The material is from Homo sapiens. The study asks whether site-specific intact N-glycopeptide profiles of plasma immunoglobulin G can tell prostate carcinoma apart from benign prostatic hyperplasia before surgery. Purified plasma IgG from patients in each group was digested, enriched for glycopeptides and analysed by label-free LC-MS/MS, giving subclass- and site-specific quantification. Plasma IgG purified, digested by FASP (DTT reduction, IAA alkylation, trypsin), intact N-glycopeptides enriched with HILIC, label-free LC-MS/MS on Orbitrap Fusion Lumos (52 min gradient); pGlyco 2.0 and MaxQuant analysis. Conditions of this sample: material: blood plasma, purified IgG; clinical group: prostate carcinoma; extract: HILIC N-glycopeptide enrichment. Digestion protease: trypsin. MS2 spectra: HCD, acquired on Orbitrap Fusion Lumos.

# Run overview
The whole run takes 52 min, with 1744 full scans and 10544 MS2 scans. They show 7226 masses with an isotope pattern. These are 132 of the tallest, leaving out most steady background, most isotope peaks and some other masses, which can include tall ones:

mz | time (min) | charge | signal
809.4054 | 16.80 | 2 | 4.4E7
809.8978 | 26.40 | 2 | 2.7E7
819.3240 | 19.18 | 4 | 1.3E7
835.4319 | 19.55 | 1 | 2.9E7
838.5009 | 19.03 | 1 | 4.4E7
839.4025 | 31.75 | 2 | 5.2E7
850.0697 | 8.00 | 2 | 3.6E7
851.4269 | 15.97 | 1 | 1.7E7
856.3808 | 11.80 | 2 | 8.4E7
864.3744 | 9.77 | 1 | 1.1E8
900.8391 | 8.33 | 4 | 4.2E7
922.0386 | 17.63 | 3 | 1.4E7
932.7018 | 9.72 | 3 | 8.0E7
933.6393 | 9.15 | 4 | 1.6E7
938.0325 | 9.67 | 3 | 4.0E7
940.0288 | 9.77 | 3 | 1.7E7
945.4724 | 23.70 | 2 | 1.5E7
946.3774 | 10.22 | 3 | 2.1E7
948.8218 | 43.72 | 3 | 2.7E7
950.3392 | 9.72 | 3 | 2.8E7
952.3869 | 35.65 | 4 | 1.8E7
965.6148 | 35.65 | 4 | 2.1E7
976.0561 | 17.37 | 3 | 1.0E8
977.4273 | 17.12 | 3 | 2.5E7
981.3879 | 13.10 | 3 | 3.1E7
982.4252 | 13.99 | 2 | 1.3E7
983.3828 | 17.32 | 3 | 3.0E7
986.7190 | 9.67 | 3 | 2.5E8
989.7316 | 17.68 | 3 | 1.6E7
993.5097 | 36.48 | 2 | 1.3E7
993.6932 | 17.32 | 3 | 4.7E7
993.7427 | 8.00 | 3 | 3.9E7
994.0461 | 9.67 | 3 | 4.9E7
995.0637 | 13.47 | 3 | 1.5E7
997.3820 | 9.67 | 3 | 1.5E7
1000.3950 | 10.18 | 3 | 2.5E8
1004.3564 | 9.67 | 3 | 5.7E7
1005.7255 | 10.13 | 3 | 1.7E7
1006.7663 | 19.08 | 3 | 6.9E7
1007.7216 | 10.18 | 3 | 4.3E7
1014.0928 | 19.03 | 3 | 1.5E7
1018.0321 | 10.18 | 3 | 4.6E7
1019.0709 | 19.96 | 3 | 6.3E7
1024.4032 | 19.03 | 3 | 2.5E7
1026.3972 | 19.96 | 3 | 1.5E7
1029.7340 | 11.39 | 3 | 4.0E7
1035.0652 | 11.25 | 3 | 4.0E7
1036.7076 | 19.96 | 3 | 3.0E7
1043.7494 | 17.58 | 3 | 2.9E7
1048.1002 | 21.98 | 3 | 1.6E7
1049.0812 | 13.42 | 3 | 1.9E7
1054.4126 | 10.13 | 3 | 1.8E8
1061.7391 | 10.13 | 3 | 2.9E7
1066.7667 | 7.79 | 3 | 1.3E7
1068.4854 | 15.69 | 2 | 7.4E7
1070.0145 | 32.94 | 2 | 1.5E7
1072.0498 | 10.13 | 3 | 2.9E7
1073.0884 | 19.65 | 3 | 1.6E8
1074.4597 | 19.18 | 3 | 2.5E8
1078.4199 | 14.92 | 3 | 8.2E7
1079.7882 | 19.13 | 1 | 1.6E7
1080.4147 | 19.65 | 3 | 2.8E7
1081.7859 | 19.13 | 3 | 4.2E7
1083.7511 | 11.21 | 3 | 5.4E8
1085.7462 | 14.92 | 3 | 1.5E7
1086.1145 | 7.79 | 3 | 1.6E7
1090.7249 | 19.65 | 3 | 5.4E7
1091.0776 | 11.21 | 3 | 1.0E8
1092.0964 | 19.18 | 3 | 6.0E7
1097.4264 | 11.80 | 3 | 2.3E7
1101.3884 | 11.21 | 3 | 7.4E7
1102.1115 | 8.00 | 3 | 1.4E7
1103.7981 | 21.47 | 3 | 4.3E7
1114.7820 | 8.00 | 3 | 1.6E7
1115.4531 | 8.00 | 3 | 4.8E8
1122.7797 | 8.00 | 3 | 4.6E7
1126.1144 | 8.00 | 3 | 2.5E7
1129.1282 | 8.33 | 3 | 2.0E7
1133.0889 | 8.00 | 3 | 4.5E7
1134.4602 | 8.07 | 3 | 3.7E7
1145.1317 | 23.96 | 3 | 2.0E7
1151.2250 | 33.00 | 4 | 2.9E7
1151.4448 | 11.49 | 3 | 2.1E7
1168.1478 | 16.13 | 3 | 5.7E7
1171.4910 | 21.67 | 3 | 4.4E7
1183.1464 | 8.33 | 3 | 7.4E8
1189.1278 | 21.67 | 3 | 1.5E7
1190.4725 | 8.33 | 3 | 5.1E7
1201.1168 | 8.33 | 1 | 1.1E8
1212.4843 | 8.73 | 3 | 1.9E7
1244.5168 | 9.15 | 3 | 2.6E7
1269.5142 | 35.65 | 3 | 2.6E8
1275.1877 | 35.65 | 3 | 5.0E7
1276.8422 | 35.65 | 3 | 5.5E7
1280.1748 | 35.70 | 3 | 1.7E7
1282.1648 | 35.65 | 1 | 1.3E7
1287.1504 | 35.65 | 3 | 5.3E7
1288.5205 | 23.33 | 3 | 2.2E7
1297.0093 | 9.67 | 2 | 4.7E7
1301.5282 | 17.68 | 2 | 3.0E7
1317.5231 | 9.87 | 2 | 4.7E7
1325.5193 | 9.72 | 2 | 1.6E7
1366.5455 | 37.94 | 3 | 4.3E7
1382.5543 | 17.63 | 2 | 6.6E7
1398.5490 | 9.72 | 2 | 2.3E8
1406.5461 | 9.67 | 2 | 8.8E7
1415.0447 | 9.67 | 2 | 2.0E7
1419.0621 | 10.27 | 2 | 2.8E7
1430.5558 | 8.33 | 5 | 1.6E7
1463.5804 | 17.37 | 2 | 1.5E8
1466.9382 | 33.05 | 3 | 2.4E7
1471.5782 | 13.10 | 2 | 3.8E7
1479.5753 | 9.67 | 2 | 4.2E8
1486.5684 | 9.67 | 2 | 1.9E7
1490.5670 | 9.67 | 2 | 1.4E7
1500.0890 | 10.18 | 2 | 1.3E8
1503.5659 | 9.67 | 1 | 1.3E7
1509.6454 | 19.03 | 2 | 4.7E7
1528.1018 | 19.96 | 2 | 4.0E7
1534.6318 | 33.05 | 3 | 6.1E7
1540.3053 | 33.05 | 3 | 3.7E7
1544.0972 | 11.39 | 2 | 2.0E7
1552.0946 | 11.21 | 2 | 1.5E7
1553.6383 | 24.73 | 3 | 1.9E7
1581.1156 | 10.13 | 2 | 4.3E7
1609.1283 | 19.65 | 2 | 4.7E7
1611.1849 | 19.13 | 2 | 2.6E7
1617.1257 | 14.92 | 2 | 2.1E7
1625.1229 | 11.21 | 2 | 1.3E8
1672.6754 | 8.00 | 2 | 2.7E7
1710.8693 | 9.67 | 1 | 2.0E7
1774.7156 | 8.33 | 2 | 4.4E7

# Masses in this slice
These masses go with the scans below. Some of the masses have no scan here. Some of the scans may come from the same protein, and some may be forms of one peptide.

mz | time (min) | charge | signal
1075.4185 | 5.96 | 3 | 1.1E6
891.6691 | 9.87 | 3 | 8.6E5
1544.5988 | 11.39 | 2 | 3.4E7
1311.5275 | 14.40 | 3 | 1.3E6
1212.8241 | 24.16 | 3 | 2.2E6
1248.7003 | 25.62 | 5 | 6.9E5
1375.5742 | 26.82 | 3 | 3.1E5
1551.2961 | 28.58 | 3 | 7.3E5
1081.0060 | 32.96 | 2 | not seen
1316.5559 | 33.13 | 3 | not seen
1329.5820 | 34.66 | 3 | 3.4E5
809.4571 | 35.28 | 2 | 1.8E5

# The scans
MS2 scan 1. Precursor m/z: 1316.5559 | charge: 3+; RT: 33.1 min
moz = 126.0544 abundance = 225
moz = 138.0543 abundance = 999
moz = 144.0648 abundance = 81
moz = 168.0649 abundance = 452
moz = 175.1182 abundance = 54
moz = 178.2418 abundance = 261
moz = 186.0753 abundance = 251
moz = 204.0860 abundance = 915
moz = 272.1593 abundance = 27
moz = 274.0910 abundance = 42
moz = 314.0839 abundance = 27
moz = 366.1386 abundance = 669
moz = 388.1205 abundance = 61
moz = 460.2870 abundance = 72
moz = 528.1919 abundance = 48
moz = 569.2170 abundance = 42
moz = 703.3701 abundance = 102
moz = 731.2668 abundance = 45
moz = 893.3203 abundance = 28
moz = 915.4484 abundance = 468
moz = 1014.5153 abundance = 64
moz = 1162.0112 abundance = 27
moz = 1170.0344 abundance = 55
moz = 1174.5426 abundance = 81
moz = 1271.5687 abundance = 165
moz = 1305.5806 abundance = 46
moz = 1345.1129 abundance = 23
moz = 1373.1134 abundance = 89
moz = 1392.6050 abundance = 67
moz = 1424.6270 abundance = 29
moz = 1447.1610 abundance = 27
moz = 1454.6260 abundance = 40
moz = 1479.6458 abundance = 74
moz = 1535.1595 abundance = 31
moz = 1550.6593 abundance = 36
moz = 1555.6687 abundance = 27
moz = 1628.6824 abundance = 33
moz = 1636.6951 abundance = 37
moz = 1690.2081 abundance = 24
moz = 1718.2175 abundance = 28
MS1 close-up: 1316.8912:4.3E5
What it could be: {"GLTFQQNASSMC(cam)VPDQDTAIR carrying about 1607 Da of N-glycan of unsettled composition, taking the precursor as the M+2 isotope peak": 0.90}
From: Immunoglobulin heavy constant mu (IGHM, P01871) (or a close relative)
Peaks accounted for:
- y1+, 175.1182
- y4+, 460.2870
- y6+, 703.3701
- y8+, 915.4484
- y9+, 1014.5153
- y10+, 1174.5426
- y11+, 1305.5806
- y12+, 1392.6050
- y13+, 1479.6458
- b3+, 272.1593
- b13+, 1424.6270
- b15+, 1636.6951
- oxonium HexNAc fragment, 138.0543
- oxonium HexNAc fragment, 144.0648
- oxonium HexNAc-2H2O, 168.0649
- oxonium HexNAc-H2O, 186.0753
- oxonium HexNAc, 204.0860
- oxonium HexHexNAc, 366.1386
- oxonium Hex2HexNAc, 528.1919
- Y0++, 1170.0344
- Y1++, 1271.5687
- Y2++, 1373.1134
- Y4++, 1535.1595

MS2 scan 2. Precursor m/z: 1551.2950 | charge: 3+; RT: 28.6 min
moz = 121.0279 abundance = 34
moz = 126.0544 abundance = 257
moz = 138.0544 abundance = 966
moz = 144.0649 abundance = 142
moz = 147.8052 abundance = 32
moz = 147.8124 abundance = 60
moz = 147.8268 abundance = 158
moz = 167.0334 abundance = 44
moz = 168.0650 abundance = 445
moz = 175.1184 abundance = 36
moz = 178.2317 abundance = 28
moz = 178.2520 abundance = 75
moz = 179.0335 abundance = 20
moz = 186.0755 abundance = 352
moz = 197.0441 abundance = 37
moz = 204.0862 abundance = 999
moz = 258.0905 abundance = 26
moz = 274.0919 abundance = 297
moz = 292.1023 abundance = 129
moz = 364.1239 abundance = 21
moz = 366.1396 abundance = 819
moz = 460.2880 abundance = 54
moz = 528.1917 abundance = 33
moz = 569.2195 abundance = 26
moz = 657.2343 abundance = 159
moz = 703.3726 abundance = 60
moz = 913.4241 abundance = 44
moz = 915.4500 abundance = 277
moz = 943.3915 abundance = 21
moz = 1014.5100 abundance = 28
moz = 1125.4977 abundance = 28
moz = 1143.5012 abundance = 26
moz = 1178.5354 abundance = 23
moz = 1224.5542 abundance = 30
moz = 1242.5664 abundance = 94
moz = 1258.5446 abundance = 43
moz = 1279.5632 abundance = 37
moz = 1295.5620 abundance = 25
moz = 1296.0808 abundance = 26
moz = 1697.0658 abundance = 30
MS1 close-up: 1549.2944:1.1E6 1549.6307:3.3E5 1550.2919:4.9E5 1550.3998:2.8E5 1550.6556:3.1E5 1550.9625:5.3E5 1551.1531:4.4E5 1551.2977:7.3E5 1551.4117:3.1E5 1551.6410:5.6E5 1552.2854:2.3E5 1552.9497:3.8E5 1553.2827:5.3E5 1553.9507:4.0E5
What it could be: unknown

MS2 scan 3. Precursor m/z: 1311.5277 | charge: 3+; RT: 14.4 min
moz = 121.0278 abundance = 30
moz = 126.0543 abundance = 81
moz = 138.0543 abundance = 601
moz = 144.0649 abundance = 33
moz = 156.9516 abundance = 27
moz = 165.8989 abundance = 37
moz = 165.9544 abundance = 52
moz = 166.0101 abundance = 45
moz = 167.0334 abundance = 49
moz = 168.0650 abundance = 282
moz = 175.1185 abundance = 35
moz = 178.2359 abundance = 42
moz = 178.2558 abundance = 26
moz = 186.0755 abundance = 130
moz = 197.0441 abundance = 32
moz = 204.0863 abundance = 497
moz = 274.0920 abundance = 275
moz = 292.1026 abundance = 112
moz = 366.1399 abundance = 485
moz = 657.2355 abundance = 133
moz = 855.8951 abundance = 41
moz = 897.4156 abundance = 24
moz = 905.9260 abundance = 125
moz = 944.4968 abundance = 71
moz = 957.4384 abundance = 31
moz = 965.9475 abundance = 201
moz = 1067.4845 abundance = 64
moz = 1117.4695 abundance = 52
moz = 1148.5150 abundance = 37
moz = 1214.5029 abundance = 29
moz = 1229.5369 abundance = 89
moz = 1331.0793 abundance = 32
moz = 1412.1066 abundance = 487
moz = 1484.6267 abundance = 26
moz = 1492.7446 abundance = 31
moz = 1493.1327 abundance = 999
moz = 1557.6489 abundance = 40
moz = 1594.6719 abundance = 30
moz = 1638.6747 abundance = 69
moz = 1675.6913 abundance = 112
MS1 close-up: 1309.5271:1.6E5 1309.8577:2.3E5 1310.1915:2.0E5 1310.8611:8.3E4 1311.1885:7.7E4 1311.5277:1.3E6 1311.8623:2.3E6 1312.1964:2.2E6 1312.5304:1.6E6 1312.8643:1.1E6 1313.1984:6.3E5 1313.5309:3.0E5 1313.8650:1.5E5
What it could be: no peptide assigned

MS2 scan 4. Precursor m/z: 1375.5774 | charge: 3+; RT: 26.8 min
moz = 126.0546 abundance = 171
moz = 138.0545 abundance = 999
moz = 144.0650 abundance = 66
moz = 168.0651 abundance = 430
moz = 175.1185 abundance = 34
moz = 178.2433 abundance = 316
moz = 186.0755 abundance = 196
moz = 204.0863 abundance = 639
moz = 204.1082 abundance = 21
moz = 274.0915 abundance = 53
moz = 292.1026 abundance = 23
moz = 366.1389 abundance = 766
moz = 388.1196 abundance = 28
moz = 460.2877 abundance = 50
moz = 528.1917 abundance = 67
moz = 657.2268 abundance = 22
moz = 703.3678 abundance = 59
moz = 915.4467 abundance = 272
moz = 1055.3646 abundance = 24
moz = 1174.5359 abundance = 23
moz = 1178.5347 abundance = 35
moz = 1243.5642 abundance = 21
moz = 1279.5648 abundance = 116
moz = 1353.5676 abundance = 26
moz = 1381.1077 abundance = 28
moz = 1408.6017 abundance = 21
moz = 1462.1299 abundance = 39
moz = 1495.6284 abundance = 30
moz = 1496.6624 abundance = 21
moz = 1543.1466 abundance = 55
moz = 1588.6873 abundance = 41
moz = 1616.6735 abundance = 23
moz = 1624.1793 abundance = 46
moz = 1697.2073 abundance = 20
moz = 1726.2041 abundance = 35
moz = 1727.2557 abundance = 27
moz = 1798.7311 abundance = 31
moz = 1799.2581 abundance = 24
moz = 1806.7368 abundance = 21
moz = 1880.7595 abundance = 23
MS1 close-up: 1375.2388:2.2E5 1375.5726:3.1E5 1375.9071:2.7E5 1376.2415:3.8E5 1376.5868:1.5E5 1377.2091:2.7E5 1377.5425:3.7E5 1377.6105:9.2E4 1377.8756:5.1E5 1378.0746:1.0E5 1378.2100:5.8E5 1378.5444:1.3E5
What it could be: {"GLTFQQNASSM(ox)C(cam)VPDQDTAIR carrying about 1769 Da of N-glycan of unsettled composition, taking the precursor as the M+1 isotope peak": 0.90}
From: Immunoglobulin heavy constant mu (IGHM, P01871) (or a close relative)
Peaks accounted for:
- y1+, 175.1185
- y4+, 460.2877
- y6+, 703.3678
- y8+, 915.4467
- y10+, 1174.5359
- y12+, 1408.6017
- y13+, 1495.6284
- b15-CH4SO+, 1588.6873
- oxonium HexNAc fragment, 138.0545
- oxonium HexNAc fragment, 144.0650
- oxonium HexNAc-2H2O, 168.0651
- oxonium HexNAc-H2O, 186.0755
- oxonium HexNAc, 204.0863
- oxonium HexHexNAc, 366.1389
- oxonium Hex2HexNAc, 528.1917
- Y1++, 1279.5648
- Y2++, 1381.1077
- Y3++, 1462.1299
- Y4++, 1543.1466
- Y5++, 1624.1793

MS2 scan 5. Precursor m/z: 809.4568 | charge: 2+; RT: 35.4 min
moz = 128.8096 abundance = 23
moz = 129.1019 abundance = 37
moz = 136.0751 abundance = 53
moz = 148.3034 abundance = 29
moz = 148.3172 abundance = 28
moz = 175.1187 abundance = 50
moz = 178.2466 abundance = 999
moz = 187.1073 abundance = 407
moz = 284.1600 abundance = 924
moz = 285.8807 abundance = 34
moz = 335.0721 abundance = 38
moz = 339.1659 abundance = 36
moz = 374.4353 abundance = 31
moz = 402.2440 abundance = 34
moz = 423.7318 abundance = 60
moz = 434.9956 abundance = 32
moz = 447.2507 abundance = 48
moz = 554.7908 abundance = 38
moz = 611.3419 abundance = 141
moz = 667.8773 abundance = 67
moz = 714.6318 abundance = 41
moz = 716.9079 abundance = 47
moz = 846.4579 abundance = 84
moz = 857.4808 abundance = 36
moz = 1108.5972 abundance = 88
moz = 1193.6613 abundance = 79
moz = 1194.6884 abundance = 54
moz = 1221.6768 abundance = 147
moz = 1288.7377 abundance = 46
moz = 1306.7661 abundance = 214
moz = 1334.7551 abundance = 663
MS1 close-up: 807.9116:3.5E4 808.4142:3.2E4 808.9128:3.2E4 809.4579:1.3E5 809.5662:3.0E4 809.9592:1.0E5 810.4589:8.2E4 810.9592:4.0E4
What it could be: {"GVALHRPDVYLLPPA": 0.85}
From: Immunoglobulin heavy constant mu (IGHM, P01871) (or a close relative)
Peaks accounted for:
- y2+, 187.1073
- y3+, 284.1600
- b8+, 846.4579
- b8++, 423.7318
- b10+, 1108.5972
- b10++, 554.7908
- b11+, 1221.6768
- b11++, 611.3419
- b12+, 1334.7551
- b12++, 667.8773
- a2+, 129.1019
- a12+, 1306.7661
- Y immonium, 136.0751

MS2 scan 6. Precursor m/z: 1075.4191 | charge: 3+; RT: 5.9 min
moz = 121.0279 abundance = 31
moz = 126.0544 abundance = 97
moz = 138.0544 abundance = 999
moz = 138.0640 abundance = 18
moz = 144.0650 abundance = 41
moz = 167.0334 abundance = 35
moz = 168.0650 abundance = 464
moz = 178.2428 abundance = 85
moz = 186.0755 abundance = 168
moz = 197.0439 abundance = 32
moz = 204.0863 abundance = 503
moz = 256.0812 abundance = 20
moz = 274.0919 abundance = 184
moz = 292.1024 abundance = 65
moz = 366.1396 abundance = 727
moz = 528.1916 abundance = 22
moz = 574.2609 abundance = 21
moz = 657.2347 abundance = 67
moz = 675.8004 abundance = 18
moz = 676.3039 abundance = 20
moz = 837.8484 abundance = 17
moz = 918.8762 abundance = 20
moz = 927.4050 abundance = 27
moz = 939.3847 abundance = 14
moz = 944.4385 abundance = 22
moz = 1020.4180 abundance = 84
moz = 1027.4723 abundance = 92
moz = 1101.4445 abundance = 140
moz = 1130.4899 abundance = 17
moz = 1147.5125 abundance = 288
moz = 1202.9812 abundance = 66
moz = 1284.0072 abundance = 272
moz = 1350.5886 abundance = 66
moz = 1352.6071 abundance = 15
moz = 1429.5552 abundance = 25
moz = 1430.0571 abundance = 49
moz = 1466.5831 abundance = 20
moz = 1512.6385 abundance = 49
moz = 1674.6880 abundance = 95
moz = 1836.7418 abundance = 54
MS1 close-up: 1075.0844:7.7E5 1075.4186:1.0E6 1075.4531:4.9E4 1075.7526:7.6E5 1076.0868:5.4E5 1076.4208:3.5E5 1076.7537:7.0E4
What it could be: unidentified

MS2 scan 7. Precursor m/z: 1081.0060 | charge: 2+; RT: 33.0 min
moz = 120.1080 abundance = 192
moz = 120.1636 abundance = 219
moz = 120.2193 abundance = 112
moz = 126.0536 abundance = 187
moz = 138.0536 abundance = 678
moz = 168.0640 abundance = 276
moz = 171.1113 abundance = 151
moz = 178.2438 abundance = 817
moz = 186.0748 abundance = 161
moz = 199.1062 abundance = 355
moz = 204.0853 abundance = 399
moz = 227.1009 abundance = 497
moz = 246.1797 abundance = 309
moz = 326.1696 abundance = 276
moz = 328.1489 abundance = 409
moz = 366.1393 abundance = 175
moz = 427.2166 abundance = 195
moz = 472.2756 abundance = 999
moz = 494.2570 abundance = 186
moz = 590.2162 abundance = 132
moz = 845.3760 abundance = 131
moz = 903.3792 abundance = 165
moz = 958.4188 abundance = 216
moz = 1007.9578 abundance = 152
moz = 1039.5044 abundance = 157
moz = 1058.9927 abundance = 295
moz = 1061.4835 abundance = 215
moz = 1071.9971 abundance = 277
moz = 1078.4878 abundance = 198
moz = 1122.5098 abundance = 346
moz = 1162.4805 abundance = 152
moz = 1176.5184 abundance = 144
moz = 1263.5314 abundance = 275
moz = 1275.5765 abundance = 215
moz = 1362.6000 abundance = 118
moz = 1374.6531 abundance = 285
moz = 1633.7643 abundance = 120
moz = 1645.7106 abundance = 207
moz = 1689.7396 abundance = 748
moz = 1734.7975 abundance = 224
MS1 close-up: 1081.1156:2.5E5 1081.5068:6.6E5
What it could be: {"TPEVTC(cam)VVVDVSHEDPEVK + a sodium ion in place of a proton (+21.982 Da) (site open)": 0.90}
From: Immunoglobulin gamma-1 heavy chain (P0DOX5) (or a close relative)
Peaks accounted for:
- y2+, 246.1797
- y4+, 472.2756
- y9+, 1039.5044
- y10+, 1176.5184
- y11+, 1275.5765
- y12+, 1374.6531
- y14+, 1633.7643
- y15+, 1734.7975
- b2+, 199.1062
- b3+, 328.1489
- b4+, 427.2166
- b10+, 1122.5098
- b15+, 1689.7396
- b15++, 845.3760
- b17++, 958.4188
- b18++, 1007.9578
- a2+, 171.1113
- precursor-H2O++, 1071.9971
- internal PE, 227.1009
- internal PEV, 326.1696

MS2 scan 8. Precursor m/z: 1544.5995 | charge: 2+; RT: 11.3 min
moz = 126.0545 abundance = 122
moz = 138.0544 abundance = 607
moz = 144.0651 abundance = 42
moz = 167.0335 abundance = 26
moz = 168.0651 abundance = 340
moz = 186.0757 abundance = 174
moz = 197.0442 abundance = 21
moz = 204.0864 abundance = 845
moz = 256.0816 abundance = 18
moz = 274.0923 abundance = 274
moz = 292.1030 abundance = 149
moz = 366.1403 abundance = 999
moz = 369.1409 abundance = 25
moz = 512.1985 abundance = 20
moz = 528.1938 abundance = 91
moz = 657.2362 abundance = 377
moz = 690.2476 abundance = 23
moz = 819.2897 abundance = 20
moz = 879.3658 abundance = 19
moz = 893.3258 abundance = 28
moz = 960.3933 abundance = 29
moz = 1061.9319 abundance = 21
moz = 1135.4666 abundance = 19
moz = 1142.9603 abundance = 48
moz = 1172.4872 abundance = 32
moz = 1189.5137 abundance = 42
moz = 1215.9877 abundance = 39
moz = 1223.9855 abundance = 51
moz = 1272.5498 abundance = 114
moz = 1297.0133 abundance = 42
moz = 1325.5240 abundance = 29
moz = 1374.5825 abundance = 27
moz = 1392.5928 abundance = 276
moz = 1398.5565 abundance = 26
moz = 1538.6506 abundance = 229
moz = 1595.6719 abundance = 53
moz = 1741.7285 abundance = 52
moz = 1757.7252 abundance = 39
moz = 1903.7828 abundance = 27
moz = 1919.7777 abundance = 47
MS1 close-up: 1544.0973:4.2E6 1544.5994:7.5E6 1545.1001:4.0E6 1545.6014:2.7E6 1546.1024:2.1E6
What it could be: no peptide assigned

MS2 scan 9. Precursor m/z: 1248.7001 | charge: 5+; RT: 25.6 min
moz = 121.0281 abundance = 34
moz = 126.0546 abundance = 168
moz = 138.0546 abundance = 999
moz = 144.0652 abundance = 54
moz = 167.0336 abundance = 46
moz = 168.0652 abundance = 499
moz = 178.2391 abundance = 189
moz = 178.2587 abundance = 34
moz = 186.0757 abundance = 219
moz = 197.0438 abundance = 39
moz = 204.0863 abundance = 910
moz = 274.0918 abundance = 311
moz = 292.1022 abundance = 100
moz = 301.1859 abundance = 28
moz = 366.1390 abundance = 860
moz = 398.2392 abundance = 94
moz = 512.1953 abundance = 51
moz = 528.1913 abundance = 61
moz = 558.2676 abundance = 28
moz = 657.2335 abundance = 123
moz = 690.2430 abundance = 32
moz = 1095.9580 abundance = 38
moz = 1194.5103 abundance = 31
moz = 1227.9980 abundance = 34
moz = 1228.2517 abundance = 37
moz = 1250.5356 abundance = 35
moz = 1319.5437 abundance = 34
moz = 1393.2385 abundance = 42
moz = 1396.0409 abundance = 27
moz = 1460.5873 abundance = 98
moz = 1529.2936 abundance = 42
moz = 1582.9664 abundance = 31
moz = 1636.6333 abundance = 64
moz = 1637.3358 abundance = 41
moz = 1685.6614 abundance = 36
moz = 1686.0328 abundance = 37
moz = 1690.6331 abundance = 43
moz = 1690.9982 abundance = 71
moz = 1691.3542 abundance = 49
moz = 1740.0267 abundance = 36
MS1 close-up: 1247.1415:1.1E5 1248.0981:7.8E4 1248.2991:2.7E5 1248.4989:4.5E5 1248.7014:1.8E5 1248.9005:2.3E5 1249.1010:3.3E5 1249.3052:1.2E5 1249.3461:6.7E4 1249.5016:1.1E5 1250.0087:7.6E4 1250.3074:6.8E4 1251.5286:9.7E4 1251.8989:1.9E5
What it could be: unknown

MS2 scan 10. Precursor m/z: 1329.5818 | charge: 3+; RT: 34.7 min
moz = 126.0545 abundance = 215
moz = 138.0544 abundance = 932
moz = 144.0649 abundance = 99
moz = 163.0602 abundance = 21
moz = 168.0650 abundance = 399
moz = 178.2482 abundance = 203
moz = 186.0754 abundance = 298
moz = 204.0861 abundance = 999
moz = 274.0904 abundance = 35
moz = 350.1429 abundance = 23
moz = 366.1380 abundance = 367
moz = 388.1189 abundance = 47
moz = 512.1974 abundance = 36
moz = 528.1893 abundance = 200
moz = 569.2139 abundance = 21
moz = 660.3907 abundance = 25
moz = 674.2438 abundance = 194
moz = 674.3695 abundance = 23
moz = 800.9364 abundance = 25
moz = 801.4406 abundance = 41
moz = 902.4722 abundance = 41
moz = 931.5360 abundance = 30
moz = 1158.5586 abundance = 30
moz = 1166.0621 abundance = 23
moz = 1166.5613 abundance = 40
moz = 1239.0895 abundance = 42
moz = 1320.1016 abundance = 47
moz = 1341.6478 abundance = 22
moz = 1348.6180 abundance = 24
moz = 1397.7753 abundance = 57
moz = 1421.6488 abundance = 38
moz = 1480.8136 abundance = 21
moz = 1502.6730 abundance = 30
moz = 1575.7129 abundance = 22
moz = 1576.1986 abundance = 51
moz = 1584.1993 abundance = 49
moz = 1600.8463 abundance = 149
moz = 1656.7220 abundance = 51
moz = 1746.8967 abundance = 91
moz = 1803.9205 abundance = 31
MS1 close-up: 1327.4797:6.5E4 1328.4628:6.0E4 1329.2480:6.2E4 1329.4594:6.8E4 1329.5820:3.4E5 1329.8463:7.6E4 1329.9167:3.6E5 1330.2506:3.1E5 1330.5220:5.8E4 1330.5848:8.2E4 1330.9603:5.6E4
What it could be: unidentified

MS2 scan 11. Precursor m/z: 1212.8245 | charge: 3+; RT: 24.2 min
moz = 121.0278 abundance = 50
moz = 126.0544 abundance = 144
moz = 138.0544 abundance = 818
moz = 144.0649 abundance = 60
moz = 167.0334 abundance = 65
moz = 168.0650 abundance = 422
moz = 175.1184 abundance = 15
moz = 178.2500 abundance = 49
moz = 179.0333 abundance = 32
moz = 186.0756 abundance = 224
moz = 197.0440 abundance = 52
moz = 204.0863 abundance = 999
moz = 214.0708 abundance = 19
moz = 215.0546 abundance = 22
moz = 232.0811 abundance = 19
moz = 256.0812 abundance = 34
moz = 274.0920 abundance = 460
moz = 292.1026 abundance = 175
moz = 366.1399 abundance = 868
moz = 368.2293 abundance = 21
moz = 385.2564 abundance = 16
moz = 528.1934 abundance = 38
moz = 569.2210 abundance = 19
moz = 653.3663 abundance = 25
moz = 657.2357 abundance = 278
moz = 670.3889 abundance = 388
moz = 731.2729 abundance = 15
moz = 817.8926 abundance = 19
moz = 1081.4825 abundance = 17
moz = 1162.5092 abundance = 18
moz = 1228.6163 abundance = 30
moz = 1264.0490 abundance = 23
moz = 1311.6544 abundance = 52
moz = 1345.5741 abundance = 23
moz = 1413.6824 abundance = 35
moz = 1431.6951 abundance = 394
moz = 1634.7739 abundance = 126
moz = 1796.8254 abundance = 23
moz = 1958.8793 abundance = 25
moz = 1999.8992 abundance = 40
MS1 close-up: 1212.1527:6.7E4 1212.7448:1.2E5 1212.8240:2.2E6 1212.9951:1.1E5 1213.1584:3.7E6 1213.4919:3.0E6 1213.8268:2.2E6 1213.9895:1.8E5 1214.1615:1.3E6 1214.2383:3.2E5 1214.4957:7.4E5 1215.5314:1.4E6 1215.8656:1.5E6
What it could be: {"EN(HexNAc5Hex5NeuAc2)ISDPTSPLR": 0.90}
From: Immunoglobulin J chain (JCHAIN, P01591)
Peaks accounted for:
- y1+, 175.1184
- y3+, 385.2564
- y6+, 670.3889
- y3-NH3+, 368.2293
- y6-NH3+, 653.3663
- oxonium HexNAc fragment, 138.0544
- oxonium HexNAc fragment, 144.0649
- oxonium HexNAc-2H2O, 168.0650
- oxonium HexNAc-H2O, 186.0756
- oxonium HexNAc, 204.0863
- oxonium NeuAc-H2O, 274.0920
- oxonium NeuAc, 292.1026
- oxonium HexHexNAc, 366.1399
- oxonium Hex2HexNAc, 528.1934
- oxonium HexHexNAcNeuAc, 657.2357
- Y2++, 817.8926
- Y0+, 1228.6163
- Y1+, 1431.6951
- Y2+, 1634.7739
- Y3+, 1796.8254
- Y4+, 1958.8793

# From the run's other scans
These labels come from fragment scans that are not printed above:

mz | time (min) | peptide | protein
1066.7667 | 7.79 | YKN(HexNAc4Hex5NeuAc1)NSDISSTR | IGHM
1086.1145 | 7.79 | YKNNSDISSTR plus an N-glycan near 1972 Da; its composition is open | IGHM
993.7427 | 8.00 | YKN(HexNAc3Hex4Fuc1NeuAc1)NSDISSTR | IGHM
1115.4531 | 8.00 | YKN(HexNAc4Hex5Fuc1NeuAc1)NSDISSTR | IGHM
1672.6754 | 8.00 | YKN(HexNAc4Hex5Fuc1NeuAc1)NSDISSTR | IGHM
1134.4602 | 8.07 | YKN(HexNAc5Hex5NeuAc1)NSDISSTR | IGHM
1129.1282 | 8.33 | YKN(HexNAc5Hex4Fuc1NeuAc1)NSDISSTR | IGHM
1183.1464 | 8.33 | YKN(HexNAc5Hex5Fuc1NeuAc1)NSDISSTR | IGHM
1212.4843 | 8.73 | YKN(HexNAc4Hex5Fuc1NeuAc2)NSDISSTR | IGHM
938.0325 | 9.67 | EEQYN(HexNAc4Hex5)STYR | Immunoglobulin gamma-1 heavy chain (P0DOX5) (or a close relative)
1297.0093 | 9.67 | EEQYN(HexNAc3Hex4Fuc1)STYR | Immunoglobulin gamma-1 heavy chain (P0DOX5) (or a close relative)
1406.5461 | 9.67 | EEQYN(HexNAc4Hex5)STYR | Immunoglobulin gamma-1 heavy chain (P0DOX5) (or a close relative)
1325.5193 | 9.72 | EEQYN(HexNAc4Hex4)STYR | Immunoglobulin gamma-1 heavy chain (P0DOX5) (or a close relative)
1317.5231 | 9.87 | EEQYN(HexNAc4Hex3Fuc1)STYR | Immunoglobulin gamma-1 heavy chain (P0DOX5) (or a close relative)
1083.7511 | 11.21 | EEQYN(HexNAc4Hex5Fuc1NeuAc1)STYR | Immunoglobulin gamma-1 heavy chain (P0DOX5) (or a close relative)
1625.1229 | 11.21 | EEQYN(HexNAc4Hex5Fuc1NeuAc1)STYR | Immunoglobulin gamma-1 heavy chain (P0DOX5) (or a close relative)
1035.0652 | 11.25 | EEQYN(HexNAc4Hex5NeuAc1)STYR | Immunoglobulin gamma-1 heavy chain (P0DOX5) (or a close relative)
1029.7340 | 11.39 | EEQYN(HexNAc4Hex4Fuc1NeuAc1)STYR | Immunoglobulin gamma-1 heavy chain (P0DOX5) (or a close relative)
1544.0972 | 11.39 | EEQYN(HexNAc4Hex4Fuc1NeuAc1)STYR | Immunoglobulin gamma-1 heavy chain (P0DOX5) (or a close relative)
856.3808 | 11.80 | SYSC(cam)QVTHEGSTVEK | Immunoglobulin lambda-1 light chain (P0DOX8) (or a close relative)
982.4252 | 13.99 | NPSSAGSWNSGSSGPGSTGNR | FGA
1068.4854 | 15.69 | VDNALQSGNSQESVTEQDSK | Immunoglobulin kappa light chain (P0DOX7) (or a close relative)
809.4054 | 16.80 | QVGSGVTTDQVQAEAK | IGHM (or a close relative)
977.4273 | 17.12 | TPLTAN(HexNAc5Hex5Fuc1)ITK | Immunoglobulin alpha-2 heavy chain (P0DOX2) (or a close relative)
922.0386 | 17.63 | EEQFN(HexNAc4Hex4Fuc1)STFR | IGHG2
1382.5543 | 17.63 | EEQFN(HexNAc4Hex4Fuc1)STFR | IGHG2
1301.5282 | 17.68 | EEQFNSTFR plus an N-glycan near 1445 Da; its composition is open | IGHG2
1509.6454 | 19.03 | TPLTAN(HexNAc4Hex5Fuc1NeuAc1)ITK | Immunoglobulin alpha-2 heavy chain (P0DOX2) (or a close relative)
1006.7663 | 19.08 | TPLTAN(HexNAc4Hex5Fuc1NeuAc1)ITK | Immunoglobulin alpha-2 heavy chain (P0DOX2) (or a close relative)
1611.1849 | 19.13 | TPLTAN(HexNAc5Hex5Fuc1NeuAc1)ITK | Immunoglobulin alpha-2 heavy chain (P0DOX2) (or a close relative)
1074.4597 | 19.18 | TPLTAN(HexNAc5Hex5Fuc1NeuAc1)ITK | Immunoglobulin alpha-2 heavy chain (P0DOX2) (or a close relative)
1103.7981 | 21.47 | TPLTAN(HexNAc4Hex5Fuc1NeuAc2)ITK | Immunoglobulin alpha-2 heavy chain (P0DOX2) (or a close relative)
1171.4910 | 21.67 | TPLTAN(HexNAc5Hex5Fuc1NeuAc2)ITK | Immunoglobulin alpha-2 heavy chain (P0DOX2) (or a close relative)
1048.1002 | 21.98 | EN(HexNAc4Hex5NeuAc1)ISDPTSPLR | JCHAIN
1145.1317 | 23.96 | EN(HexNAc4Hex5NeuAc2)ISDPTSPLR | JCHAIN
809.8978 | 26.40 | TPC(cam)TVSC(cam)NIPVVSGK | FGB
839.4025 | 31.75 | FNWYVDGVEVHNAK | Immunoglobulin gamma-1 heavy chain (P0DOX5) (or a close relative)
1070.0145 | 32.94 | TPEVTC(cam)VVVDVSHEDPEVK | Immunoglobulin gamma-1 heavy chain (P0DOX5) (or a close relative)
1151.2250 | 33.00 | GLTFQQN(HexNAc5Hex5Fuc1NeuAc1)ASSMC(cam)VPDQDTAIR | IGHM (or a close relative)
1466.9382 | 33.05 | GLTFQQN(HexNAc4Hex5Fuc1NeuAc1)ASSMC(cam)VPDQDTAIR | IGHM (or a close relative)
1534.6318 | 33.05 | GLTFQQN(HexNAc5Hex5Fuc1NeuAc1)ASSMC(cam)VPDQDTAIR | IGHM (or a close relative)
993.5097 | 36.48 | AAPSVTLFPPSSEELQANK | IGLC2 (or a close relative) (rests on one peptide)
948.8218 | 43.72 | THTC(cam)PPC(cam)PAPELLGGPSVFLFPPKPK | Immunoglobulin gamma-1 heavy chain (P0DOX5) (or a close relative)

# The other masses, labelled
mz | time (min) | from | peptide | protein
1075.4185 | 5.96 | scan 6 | no label | -
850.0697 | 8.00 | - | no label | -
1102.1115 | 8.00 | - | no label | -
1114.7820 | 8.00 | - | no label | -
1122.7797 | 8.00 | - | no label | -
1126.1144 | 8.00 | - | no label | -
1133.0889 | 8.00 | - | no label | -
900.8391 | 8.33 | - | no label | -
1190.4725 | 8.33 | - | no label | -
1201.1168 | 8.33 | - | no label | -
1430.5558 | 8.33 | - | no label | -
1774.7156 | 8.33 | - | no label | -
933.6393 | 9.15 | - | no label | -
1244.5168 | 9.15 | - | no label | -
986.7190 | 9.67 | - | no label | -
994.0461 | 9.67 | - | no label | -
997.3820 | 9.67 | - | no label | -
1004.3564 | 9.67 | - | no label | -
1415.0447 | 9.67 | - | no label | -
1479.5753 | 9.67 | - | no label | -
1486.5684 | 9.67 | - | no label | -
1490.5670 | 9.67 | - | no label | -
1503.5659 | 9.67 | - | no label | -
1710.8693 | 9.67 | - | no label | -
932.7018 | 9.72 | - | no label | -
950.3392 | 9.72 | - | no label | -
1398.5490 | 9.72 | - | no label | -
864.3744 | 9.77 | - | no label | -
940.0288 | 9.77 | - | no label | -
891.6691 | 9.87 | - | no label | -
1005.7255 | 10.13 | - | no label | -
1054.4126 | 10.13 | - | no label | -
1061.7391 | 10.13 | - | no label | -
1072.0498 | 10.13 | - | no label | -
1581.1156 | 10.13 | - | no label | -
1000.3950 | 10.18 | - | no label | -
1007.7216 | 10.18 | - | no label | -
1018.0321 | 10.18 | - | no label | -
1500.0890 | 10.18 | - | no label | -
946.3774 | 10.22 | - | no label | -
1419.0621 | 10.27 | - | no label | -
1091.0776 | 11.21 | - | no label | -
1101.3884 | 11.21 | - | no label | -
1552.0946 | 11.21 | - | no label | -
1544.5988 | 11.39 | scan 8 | no label | -
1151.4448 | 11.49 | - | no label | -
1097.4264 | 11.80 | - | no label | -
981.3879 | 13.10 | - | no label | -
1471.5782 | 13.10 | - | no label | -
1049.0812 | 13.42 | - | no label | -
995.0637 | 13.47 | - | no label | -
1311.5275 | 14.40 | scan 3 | no label | -
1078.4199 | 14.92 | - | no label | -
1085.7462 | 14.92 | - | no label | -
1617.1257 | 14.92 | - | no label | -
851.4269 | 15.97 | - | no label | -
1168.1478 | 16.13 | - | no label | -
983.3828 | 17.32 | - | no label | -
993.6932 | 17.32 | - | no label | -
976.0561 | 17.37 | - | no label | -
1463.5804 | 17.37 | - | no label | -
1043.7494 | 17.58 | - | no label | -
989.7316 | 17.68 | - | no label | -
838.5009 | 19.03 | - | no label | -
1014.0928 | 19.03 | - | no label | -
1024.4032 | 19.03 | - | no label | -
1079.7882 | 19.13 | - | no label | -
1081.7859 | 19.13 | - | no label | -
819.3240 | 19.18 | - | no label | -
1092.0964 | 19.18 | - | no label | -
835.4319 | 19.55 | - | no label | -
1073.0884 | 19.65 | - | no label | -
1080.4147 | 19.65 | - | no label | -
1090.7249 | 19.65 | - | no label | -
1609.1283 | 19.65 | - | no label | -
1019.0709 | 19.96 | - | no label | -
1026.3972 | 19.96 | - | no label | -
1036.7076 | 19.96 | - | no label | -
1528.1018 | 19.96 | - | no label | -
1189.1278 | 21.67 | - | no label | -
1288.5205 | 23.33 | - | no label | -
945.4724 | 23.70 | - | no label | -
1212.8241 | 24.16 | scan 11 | EN(HexNAc5Hex5NeuAc2)ISDPTSPLR | JCHAIN
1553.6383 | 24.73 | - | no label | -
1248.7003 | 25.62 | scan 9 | no label | -
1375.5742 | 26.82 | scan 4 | GLTFQQNASSM(ox)C(cam)VPDQDTAIR carrying about 1769 Da of N-glycan of unsettled composition, taking the precursor as the M+1 isotope peak | IGHM (or a close relative)
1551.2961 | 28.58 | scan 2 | no label | -
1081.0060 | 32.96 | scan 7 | TPEVTC(cam)VVVDVSHEDPEVK, carrying a sodium ion in place of a proton (+21.982 Da) at an undetermined site | Immunoglobulin gamma-1 heavy chain (P0DOX5) (or a close relative)
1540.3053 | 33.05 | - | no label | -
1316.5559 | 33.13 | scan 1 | GLTFQQNASSMC(cam)VPDQDTAIR with an N-glycan of about 1607 Da, composition not settled, taking the precursor as the M+2 isotope peak | IGHM (or a close relative)
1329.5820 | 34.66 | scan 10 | no label | -
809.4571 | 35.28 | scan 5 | GVALHRPDVYLLPPA | IGHM (or a close relative)
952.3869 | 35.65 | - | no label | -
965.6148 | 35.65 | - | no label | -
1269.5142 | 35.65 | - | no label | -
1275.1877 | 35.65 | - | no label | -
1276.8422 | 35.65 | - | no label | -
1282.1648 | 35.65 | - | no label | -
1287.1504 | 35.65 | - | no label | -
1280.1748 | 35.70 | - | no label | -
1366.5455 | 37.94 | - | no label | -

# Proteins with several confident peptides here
- Scans 1, 4 and 5: 2 peptides of Immunoglobulin heavy constant mu (IGHM, P01871). These scans cover residues 203-223 and 323-337 of its 474 residues. Each could also come from a close relative.